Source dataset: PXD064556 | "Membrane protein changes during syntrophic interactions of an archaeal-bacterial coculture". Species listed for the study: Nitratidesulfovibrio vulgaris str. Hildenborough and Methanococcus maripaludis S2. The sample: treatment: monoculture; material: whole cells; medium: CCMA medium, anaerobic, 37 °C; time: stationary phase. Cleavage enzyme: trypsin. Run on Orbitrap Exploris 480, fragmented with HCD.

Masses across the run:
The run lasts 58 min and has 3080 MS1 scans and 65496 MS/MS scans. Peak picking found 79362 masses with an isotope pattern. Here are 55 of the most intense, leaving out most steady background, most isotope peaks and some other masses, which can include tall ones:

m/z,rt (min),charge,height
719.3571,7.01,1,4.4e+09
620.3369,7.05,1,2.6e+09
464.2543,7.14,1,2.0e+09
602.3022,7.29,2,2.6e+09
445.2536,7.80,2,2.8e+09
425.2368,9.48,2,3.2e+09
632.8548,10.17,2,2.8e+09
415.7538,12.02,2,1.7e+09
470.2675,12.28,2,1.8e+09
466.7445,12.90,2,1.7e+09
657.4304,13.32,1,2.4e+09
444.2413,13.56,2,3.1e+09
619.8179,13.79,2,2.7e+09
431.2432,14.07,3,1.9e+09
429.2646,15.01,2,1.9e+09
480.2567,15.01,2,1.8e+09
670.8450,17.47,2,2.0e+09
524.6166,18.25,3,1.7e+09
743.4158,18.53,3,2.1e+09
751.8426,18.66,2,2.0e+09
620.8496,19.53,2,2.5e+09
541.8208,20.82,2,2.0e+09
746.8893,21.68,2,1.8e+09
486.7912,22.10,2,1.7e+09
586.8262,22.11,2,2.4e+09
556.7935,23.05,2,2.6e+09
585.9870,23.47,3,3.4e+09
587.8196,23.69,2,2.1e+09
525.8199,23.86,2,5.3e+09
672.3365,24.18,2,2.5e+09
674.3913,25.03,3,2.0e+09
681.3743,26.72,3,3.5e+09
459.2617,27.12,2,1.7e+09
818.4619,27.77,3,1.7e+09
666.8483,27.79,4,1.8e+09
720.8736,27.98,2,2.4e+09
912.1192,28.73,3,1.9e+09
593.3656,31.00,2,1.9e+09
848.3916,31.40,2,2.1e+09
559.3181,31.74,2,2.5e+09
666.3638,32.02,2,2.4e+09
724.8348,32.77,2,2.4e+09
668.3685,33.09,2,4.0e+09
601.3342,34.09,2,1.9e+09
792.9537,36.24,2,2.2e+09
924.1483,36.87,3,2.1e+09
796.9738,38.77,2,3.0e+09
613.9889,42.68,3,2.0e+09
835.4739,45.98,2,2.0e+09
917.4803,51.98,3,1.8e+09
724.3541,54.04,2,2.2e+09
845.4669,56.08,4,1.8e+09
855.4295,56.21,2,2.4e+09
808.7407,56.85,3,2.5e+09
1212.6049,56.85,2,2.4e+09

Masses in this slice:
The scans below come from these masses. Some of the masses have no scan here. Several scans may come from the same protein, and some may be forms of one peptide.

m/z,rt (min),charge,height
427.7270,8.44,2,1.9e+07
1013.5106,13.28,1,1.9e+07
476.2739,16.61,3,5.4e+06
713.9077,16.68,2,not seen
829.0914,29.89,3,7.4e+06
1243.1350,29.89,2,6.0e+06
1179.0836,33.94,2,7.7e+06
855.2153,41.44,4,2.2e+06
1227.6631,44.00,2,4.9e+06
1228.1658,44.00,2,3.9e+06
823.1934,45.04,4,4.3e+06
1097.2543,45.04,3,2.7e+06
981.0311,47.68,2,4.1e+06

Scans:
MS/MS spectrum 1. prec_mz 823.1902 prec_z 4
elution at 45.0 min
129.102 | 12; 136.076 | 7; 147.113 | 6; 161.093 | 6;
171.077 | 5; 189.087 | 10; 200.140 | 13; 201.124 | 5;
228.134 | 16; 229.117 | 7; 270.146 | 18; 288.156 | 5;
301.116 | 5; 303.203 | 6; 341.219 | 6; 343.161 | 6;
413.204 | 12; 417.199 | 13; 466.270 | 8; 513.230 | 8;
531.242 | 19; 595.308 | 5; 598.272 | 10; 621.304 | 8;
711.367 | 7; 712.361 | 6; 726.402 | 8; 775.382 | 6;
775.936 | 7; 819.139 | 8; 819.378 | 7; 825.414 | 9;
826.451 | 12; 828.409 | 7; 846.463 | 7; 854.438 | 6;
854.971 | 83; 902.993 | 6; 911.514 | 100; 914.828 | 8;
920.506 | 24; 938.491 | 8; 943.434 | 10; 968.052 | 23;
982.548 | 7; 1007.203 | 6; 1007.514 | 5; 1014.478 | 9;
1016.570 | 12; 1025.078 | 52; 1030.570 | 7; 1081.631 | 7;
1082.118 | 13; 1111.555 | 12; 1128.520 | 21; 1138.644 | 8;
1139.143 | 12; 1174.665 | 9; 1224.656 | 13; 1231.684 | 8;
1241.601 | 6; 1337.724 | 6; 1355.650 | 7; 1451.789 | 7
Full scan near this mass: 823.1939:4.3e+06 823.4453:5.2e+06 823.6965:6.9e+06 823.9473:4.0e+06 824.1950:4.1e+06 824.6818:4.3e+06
What each peak is: y1 = 147.113 | y3 = 303.203 | y4 = 466.270 | y5 = 595.308 | y7 = 854.438 | y8 = 982.548 | y10 = 1224.656 | y12 = 1451.789 | y12²⁺ = 726.402 | y13²⁺ = 775.936 | y14²⁺ = 826.451 | y15²⁺ = 854.971 | y16²⁺ = 911.514 | y17²⁺ = 968.052 | y18²⁺ = 1025.078 | y19²⁺ = 1081.631 | y20²⁺ = 1138.644 | y22²⁺ = 1231.684 | y25³⁺ = 920.506 | b2 = 189.087 | b3 = 288.156 | b4 = 417.199 | b5 = 531.242 | b8 = 828.409 | b9 = 943.434 | b10 = 1014.478 | b11 = 1128.520 | b12 = 1241.601 | b13 = 1355.650 | y1-H2O = 129.102 | y15-NH3²⁺ = 846.463 | y16-NH3²⁺ = 902.993 | y18-NH3²⁺ = 1016.570 | b2-H2O = 171.077 | b3-H2O = 270.146 | b5-H2O = 513.230 | a2 = 161.093 | internal-NI-CO = 200.140 | internal-SL = 201.124 | internal-NI = 228.134 | internal-VE = 229.117 | internal-DAN = 301.116 | internal-INI = 341.219 | internal-VEN = 343.161 | internal-PSLD = 413.204 | imm(Y) = 136.076 | y20²⁺ 13C = 1139.143
First choice: TSVENPSLDANINILGTVNILEKMKEYGVK - 99%

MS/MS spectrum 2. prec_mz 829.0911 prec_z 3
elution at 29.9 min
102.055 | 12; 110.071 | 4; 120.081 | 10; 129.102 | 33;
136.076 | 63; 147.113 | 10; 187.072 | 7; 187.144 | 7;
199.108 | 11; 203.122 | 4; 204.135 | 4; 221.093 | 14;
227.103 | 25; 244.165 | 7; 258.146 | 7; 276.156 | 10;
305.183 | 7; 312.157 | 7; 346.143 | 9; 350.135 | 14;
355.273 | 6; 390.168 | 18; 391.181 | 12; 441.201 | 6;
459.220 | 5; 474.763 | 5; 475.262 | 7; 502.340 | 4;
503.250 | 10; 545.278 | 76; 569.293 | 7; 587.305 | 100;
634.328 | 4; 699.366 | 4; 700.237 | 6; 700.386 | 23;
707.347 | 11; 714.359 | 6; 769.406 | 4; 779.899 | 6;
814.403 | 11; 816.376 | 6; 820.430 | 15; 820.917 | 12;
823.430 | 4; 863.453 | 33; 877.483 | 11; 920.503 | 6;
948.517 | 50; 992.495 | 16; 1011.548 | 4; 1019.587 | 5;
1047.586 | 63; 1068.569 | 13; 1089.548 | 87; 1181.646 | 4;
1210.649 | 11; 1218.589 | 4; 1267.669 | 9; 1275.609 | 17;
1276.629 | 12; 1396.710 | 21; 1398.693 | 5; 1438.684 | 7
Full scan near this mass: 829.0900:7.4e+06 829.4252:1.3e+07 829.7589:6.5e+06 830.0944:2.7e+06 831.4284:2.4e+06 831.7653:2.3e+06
What each peak is: y1 = 147.113 | y2 = 276.156 | y3 = 391.181 | y5 = 587.305 | y6 = 700.386 | y7 = 863.453 | y8 = 992.495 | y9 = 1089.548 | y9²⁺ = 545.278 | y10 = 1218.589 | y11 = 1275.609 | y12 = 1438.684 | b3 = 355.273 | b4 = 502.340 | b9 = 877.483 | b10 = 948.517 | b10²⁺ = 474.763 | b11 = 1047.586 | b12 = 1210.649 | b13 = 1267.669 | b14 = 1396.710 | y1-H2O = 129.102 | y2-H2O = 258.146 | y5-H2O = 569.293 | a11 = 1019.587 | internal-GE = 187.072 | internal-EP-CO = 199.108 | internal-YG = 221.093 | internal-EP = 227.103 | internal-PVD = 312.157 | internal-YGE = 350.135 | internal-PEY = 390.168 | internal-PVDE = 441.201 | internal-PEYL = 503.250 | imm(E) = 102.055 | imm(F) = 120.081 | imm(Y) = 136.076
First choice: KIIFSSSGGAVYGEPEYLPVDEK - 99%

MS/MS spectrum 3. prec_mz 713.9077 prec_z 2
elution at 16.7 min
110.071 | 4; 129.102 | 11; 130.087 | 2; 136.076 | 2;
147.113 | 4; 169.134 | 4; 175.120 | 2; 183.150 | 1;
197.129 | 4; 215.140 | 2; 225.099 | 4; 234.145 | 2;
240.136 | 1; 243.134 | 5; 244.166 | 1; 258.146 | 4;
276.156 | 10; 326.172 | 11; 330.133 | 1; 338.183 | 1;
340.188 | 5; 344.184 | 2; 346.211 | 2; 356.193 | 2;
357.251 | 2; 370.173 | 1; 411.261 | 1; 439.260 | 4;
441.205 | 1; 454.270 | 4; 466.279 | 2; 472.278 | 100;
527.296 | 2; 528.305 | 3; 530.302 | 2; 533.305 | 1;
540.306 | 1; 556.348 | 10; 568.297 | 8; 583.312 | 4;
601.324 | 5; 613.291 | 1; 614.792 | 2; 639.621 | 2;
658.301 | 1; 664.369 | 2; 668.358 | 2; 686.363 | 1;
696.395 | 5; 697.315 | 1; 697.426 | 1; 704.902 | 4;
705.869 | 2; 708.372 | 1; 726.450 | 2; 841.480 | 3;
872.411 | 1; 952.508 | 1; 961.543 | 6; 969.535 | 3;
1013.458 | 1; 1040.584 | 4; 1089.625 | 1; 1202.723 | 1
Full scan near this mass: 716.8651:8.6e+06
What each peak is: y1 = 147.113 | y2 = 234.145 | y6 = 664.369 | y9 = 961.543 | y10 = 1089.625 | y11 = 1202.723 | b2 = 225.099 | b3 = 338.183 | b4 = 466.279 | y1-H2O = 129.102 | y1-NH3 = 130.087 | parent-H2O²⁺ = 704.902 | imm(H) = 110.071 | imm(Y) = 136.076
First choice: HSLKPLSPYGLSK - 90%

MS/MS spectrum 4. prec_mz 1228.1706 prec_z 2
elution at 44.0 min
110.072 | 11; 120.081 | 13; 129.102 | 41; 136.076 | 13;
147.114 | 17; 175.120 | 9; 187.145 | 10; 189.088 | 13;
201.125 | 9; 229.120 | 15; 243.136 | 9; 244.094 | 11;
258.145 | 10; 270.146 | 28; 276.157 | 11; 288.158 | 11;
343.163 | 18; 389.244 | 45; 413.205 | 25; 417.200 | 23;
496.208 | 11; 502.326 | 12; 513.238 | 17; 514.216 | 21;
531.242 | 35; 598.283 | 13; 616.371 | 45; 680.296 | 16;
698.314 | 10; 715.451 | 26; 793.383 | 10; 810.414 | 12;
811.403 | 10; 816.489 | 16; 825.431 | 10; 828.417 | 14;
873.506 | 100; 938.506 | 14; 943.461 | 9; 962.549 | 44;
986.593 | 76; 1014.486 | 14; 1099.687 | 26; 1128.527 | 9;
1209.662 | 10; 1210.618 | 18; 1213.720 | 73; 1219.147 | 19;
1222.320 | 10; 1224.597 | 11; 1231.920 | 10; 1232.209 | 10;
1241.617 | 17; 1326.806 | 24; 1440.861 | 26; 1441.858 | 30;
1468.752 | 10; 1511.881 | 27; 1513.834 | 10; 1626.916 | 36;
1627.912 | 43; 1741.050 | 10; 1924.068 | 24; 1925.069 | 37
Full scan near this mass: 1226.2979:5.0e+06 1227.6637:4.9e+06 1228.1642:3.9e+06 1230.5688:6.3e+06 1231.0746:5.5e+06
What each peak is: y1 = 147.114 | y2 = 276.157 | y3 = 389.244 | y4 = 502.326 | y5 = 616.371 | y6 = 715.451 | y7 = 816.489 | y8 = 873.506 | y9 = 986.593 | y10 = 1099.687 | y11 = 1213.720 | y12 = 1326.806 | y13 = 1440.861 | y14 = 1511.881 | y15 = 1626.916 | y18 = 1924.068 | y18²⁺ = 962.549 | b2 = 189.088 | b3 = 288.158 | b4 = 417.200 | b5 = 531.242 | b8 = 828.417 | b10 = 1014.486 | b11 = 1128.527 | b12 = 1241.617 | b14 = 1468.752 | y1-H2O = 129.102 | y2-H2O = 258.145 | b3-H2O = 270.146 | b5-H2O = 513.238 | b5-NH3 = 514.216 | b7-NH3 = 698.314 | b8-H2O = 810.414 | b12-NH3 = 1224.597 | parent-NH3²⁺ = 1219.147 | internal-SL = 201.125 | internal-VE = 229.120 | internal-LE = 243.136 | internal-EN = 244.094 | internal-VEN = 343.163 | internal-PSLD = 413.205 | internal-PSLDAN = 598.283 | y13 13C = 1441.858 | y15 13C = 1627.912 | y18 13C = 1925.069
First choice: TSVENPSLDANINILGTVNILEK with an M+1 precursor - 99%

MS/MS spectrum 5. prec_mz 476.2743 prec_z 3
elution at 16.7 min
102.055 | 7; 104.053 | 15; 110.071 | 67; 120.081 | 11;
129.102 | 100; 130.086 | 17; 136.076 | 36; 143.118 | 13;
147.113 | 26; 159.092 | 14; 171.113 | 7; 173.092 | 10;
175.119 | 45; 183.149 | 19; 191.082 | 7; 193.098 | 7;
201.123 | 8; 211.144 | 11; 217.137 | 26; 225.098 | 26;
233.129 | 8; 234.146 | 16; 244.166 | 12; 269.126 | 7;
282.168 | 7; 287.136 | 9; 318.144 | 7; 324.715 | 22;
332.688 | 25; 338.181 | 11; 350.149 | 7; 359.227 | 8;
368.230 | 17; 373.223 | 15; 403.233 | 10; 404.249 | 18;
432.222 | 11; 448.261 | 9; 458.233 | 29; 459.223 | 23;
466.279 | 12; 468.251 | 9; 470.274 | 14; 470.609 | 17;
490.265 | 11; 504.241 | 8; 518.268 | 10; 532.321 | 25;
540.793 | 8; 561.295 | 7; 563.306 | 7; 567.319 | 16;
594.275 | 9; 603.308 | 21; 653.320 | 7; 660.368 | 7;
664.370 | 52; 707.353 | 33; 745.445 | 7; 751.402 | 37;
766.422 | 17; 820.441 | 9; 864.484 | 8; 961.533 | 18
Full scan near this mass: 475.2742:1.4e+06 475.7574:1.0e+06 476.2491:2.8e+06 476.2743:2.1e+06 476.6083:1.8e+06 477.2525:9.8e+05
Same neutral mass as scan 3, in a different charge state and at about the same time. Shared peaks include scan 3's b2, b3, b4, y1, y2, y6 and y9.
What each peak is: y1 = 147.113 | y2 = 234.146 | y4 = 404.249 | y5 = 567.319 | y6 = 664.370 | y6²⁺ = 332.688 | y7 = 751.402 | y8 = 864.484 | y9 = 961.533 | b2 = 225.098 | b3 = 338.181 | b4 = 466.279 | b5²⁺ = 282.168 | b10²⁺ = 540.793 | y1-H2O = 129.102 | y1-NH3 = 130.086 | b4-H2O = 448.261 | b7-H2O = 745.445 | b7-H2O²⁺ = 373.223 | parent-H2O³⁺ = 470.274 | internal-GL-CO = 143.118 | internal-GL = 171.113 | internal-PL-CO = 183.149 | internal-SL = 201.123 | internal-PL = 211.144 | internal-PYG = 318.144 | imm(H) = 110.071 | imm(Y) = 136.076 | parent-H2O³⁺ 13C = 470.609
First choice: HSLKPLSPYGLSK - 99%

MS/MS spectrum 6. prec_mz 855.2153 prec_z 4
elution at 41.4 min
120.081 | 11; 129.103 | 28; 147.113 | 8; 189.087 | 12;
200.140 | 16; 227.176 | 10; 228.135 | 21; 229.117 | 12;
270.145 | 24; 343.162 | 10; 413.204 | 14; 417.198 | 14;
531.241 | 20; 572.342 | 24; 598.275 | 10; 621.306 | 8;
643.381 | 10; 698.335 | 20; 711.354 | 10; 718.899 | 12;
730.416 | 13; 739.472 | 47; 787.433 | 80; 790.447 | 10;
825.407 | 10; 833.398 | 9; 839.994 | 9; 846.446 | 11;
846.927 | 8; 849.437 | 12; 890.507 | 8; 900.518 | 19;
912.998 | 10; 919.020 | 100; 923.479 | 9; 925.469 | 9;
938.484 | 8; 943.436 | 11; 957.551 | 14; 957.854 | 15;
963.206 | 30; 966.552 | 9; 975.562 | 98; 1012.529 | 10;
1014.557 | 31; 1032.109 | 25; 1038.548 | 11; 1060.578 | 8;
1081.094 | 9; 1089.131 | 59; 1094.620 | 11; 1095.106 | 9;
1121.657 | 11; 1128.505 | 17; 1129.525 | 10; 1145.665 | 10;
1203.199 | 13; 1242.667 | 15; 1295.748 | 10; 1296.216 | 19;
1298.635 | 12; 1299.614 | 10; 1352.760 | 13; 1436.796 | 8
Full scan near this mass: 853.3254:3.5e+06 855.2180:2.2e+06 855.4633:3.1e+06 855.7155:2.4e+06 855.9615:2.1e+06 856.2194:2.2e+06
Relative to scan 1, this peptide measures about 128.10 Da heavier. The peaks in common include that scan's b2, b4, b5, b9, b11 and y1. Moved by the same mass, divided by the ion's charge: that scan's y10 to 1352.760 (y11 here), y12²⁺ to 790.447 (y13²⁺ here), y14²⁺ to 890.507 (y15²⁺ here), y15²⁺ to 919.020 (y16²⁺ here), y16²⁺ to 975.562 (y17²⁺ here).
What each peak is: y1 = 147.113 | y11 = 1352.760 | y13²⁺ = 790.447 | y15²⁺ = 890.507 | y16²⁺ = 919.020 | y17²⁺ = 975.562 | y18²⁺ = 1032.109 | y19²⁺ = 1089.131 | y20²⁺ = 1145.665 | y26³⁺ = 963.206 | b2 = 189.087 | b4 = 417.198 | b5 = 531.241 | b9 = 943.436 | b11 = 1128.505 | y1-H2O = 129.103 | y17-H2O²⁺ = 966.552 | b3-H2O = 270.145 | internal-NI-CO = 200.140 | internal-IL = 227.176 | internal-NI = 228.135 | internal-VE = 229.117 | internal-VEN = 343.162 | internal-PSLD = 413.204
First choice: TSVENPSLDANINILGTVNILEKMKEYGVKK - 90%
Likely interfering peptide: IKIEVGVPEGVSIDINLGSAPNTIK, charge 3, m/z 855.15; its peaks: y5 = 572.342 | y6 = 643.381 | y7 = 730.416 | b7 = 739.472 | y8 = 787.433 | y9 = 900.518 | y10 = 1014.557 | b11 = 1121.657 | y12 = 1242.667 | b14 = 1436.796

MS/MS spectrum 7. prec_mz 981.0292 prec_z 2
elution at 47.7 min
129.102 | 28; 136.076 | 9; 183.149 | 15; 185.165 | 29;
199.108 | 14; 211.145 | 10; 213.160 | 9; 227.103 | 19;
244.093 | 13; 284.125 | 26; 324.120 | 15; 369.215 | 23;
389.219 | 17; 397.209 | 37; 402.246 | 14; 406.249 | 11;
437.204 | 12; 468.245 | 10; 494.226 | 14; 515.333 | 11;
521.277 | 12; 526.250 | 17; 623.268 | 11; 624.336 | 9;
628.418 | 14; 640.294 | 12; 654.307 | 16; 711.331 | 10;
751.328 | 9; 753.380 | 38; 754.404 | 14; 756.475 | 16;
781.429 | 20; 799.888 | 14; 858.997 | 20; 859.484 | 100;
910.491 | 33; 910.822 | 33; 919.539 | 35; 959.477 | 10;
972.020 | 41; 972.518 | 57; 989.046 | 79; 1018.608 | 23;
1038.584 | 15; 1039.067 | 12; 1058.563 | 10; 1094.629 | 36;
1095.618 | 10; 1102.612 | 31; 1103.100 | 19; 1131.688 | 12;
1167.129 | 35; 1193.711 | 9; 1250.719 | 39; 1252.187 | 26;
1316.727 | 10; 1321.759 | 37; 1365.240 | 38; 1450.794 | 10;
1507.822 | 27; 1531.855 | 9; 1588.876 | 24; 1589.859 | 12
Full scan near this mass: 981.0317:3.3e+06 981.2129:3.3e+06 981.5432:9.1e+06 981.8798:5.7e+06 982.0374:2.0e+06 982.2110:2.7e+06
What each peak is: y3 = 406.249 | y4 = 521.277 | y6 = 781.429 | y9 = 1094.629 | y11 = 1250.719 | y12 = 1321.759 | y13 = 1450.794 | y14 = 1507.822 | y16²⁺ = 859.484 | b2 = 244.093 | b6 = 640.294 | b7 = 711.331 | y1-H2O = 129.102 | y3-NH3 = 389.219 | b3-NH3 = 324.120 | b4-NH3 = 437.204 | b5-NH3 = 494.226 | b6-NH3 = 623.268 | b8-NH3 = 751.328 | parent-H2O²⁺ = 972.020 | parent-NH3²⁺ = 972.518 | internal-PLGE = 397.209 | internal-PLGEA = 468.245
First choice: QDPLGEAGVISIFIDKMK - 99%
Likely interfering peptide: LVPEGIEGAVPYKGPTSDIVYQLIGGLR, charge 3, m/z 981.21; its peaks: b2 = 213.160 | y4 = 402.246 | y5 = 515.333 | y6 = 628.418 | y7 = 756.475 | y8 = 919.539 | y9 = 1018.608 | y10 = 1131.688 | y14 = 1531.855 | y15 = 1588.876

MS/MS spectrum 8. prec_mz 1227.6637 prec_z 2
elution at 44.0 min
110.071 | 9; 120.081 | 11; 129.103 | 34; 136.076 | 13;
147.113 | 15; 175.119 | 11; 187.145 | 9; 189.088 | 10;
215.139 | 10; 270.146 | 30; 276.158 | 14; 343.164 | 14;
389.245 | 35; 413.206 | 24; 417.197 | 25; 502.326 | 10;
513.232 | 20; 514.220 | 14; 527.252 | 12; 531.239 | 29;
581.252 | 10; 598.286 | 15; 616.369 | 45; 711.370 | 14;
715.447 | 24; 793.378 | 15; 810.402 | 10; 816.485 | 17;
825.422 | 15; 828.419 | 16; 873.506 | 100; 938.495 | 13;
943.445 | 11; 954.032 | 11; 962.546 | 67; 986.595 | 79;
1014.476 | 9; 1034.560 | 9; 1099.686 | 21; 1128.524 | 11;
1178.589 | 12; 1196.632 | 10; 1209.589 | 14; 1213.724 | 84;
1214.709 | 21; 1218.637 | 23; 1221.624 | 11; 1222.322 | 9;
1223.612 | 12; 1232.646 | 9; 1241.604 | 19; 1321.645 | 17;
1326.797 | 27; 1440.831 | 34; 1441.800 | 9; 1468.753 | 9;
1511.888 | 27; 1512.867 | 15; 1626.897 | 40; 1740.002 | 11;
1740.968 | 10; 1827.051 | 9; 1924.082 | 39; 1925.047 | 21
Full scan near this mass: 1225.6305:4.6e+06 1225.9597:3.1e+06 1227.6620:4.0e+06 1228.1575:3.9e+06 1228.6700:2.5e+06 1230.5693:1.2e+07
Relative to scan 1, this peptide measures about 835.42 Da lighter. The peaks in common include that scan's b4, b5, b8, b9, b10, b11, b12 and y1. Shifted by that mass: scan 1's y10 to 389.245 (y3 here), y12 to 616.369 (y5 here).
What each peak is: y1 = 147.113 | y2 = 276.158 | y3 = 389.245 | y4 = 502.326 | y5 = 616.369 | y6 = 715.447 | y7 = 816.485 | y8 = 873.506 | y9 = 986.595 | y10 = 1099.686 | y11 = 1213.724 | y12 = 1326.797 | y13 = 1440.831 | y14 = 1511.888 | y15 = 1626.897 | y16 = 1740.002 | y17 = 1827.051 | y18 = 1924.082 | y18²⁺ = 962.546 | b2 = 189.088 | b4 = 417.197 | b5 = 531.239 | b8 = 828.419 | b9 = 943.445 | b10 = 1014.476 | b11 = 1128.524 | b12 = 1241.604 | b14 = 1468.753 | y1-H2O = 129.103 | y18-NH3²⁺ = 954.032 | b3-H2O = 270.146 | b5-H2O = 513.232 | b5-NH3 = 514.220 | b8-H2O = 810.402 | b12-H2O = 1223.612 | parent-H2O²⁺ = 1218.637 | internal-VEN = 343.164 | internal-PSLD = 413.206 | internal-PSLDAN = 598.286
First choice: TSVENPSLDANINILGTVNILEK - 99%

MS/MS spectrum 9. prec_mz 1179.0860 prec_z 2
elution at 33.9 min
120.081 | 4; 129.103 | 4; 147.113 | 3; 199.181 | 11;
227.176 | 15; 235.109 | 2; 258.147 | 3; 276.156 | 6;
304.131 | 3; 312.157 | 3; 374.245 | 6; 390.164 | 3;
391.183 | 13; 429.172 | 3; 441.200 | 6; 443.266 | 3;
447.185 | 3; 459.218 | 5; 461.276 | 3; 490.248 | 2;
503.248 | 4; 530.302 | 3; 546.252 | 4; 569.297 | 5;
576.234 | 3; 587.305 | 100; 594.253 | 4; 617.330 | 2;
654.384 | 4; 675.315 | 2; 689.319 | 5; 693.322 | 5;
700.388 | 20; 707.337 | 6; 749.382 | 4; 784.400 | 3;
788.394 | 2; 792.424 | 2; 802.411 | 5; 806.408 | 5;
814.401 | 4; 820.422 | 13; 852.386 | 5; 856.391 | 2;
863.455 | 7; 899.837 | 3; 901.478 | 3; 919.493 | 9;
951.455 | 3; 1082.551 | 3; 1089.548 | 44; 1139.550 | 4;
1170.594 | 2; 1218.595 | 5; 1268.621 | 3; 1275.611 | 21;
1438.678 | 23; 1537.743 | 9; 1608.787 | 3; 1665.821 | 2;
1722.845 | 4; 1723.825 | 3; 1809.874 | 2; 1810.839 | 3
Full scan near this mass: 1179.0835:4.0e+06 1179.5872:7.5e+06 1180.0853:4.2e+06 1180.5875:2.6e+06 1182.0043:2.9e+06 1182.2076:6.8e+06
Against scan 2, the neutral mass is about 128.09 Da lighter. Shared peaks include that scan's y3, y5, y6, y7, y9, y10, y11 and y12. Moved by the same mass: that scan's b3 to 227.176 (b2 here), b4 to 374.245 (b3 here), b9 to 749.382 (b8 here), b10 to 820.422 (b9 here), b11 to 919.493 (b10 here).
What each peak is: y1 = 147.113 | y2 = 276.156 | y3 = 391.183 | y4 = 490.248 | y5 = 587.305 | y6 = 700.388 | y7 = 863.455 | y9 = 1089.548 | y10 = 1218.595 | y11 = 1275.611 | y12 = 1438.678 | y13 = 1537.743 | y14 = 1608.787 | y15 = 1665.821 | y16 = 1722.845 | y17 = 1809.874 | b2 = 227.176 | b3 = 374.245 | b4 = 461.276 | b8 = 749.382 | b9 = 820.422 | b10 = 919.493 | b11 = 1082.551 | b13 = 1268.621 | y1-H2O = 129.103 | y2-H2O = 258.147 | y5-H2O = 569.297 | b4-H2O = 443.266 | b5-H2O = 530.302 | b6-H2O = 617.330 | b9-H2O = 802.411 | b10-H2O = 901.478 | a2 = 199.181 | a9 = 792.424 | internal-FS = 235.109 | internal-PVD = 312.157 | internal-PEY = 390.164 | internal-PVDE = 441.200 | internal-YGEP = 447.185 | internal-PEYL = 503.248 | imm(F) = 120.081
First choice: IIFSSSGGAVYGEPEYLPVDEK - 99%

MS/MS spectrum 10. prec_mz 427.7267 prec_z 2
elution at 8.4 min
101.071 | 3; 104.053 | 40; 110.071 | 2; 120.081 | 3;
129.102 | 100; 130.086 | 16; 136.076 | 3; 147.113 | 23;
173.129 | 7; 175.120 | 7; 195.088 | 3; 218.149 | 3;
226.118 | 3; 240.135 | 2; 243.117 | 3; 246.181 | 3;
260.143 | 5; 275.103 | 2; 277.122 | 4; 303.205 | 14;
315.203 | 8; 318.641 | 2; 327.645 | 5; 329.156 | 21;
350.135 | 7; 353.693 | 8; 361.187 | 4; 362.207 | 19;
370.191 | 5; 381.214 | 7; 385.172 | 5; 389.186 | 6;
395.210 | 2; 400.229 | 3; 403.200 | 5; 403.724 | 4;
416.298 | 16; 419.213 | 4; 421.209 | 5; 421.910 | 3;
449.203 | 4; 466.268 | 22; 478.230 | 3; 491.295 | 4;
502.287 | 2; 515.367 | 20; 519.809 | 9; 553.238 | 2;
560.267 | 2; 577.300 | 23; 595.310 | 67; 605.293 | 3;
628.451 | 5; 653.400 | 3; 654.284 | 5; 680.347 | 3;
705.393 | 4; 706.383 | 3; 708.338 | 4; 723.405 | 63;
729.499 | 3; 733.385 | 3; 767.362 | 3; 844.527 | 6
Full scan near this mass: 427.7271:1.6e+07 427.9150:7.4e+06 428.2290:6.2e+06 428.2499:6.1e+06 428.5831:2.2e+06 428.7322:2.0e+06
Relative to scan 1, the neutral mass is about 2435.29 Da lighter. The peaks in common include that scan's y1, y3, y4 and y5.
What each peak is: y1 = 147.113 | y2 = 246.181 | y3 = 303.205 | y4 = 466.268 | y5 = 595.310 | y6 = 723.405 | y6²⁺ = 362.207 | b2 = 260.143 | b3 = 389.186 | b6 = 708.338 | y1-H2O = 129.102 | y1-NH3 = 130.086 | y5-H2O = 577.300 | y6-H2O = 705.393 | y6-NH3 = 706.383 | y6-NH3²⁺ = 353.693 | b2-NH3 = 243.117 | a6 = 680.347 | parent-NH3²⁺ = 419.213 | internal-EYG = 350.135 | internal-KEY-H2O = 403.200 | internal-KEY = 421.209 | internal-EYGV = 449.203 | internal-KEYG = 478.230 | imm(M) = 104.053 | imm(Y) = 136.076
First choice: MKEYGVK - 99%

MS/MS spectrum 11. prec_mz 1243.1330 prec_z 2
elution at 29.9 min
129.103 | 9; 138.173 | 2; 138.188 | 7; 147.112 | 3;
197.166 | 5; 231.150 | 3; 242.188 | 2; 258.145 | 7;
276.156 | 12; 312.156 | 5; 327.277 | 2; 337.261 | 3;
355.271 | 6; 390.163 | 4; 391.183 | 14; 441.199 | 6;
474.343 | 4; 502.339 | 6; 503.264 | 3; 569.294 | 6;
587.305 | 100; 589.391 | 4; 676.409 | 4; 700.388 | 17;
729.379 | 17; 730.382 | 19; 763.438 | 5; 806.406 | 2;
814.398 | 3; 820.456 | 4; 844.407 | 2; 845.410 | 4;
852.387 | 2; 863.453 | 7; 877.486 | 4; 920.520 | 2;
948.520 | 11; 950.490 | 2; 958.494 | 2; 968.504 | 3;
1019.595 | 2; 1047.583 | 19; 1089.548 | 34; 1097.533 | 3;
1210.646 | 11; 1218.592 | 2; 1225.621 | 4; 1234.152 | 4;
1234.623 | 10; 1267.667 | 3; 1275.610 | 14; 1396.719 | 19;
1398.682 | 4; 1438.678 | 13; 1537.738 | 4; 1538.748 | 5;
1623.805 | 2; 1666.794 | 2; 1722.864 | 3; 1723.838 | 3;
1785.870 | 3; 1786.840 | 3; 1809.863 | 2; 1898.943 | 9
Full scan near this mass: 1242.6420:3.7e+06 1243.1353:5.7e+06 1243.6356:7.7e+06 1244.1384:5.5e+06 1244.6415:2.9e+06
The same neutral mass as scan 2, in a different charge state and at about the same time. The peaks in common include that scan's y3, y5, y6, y7, y9, y10, y11 and y12.
What each peak is: y1 = 147.112 | y2 = 276.156 | y3 = 391.183 | y5 = 587.305 | y6 = 700.388 | y7 = 863.453 | y9 = 1089.548 | y10 = 1218.592 | y11 = 1275.610 | y12 = 1438.678 | y13 = 1537.738 | y17 = 1809.863 | b2 = 242.188 | b3 = 355.271 | b4 = 502.339 | b6 = 676.409 | b7 = 763.438 | b8 = 820.456 | b9 = 877.486 | b10 = 948.520 | b11 = 1047.583 | b12 = 1210.646 | b13 = 1267.667 | b14 = 1396.719 | b17 = 1785.870 | b18 = 1898.943 | y1-H2O = 129.103 | y2-H2O = 258.145 | y5-H2O = 569.294 | b3-H2O = 337.261 | a3 = 327.277 | a4 = 474.343 | a10 = 920.520 | a11 = 1019.595 | parent-NH3²⁺ = 1234.623 | internal-PVD = 312.156 | internal-PVDE = 441.199 | y13 13C = 1538.748
First choice: KIIFSSSGGAVYGEPEYLPVDEK - 99%

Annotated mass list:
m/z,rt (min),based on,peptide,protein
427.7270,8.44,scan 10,MKEYGVK,UDP-glucose 4-epimerase related (Q6LYA1)
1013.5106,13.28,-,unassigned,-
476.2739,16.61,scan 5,HSLKPLSPYGLSK,UDP-glucose 4-epimerase related (Q6LYA1)
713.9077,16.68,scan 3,HSLKPLSPYGLSK,UDP-glucose 4-epimerase related (Q6LYA1)
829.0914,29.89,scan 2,KIIFSSSGGAVYGEPEYLPVDEK,UDP-glucose 4-epimerase related (Q6LYA1)
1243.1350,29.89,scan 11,KIIFSSSGGAVYGEPEYLPVDEK,UDP-glucose 4-epimerase related (Q6LYA1)
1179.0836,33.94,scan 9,IIFSSSGGAVYGEPEYLPVDEK,UDP-glucose 4-epimerase related (Q6LYA1)
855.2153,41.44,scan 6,TSVENPSLDANINILGTVNILEKMKEYGVKK,UDP-glucose 4-epimerase related (Q6LYA1)
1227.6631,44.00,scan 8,TSVENPSLDANINILGTVNILEK,UDP-glucose 4-epimerase related (Q6LYA1)
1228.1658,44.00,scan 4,TSVENPSLDANINILGTVNILEK with an M+1 precursor,UDP-glucose 4-epimerase related (Q6LYA1)
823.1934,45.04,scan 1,TSVENPSLDANINILGTVNILEKMKEYGVK,UDP-glucose 4-epimerase related (Q6LYA1)
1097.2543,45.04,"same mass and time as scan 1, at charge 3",TSVENPSLDANINILGTVNILEKMKEYGVK,UDP-glucose 4-epimerase related (Q6LYA1)
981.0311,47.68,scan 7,QDPLGEAGVISIFIDKMK,UDP-glucose 4-epimerase related (Q6LYA1)

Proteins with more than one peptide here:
- Scans 1, 2, 3, 4, 5, 6, 7, 8, 9, 10 and 11: 8 peptides of UDP-glucose 4-epimerase related (MMP1090, Q6LYA1). These scans cover residues 90-155 and 186-203 of its 306 residues.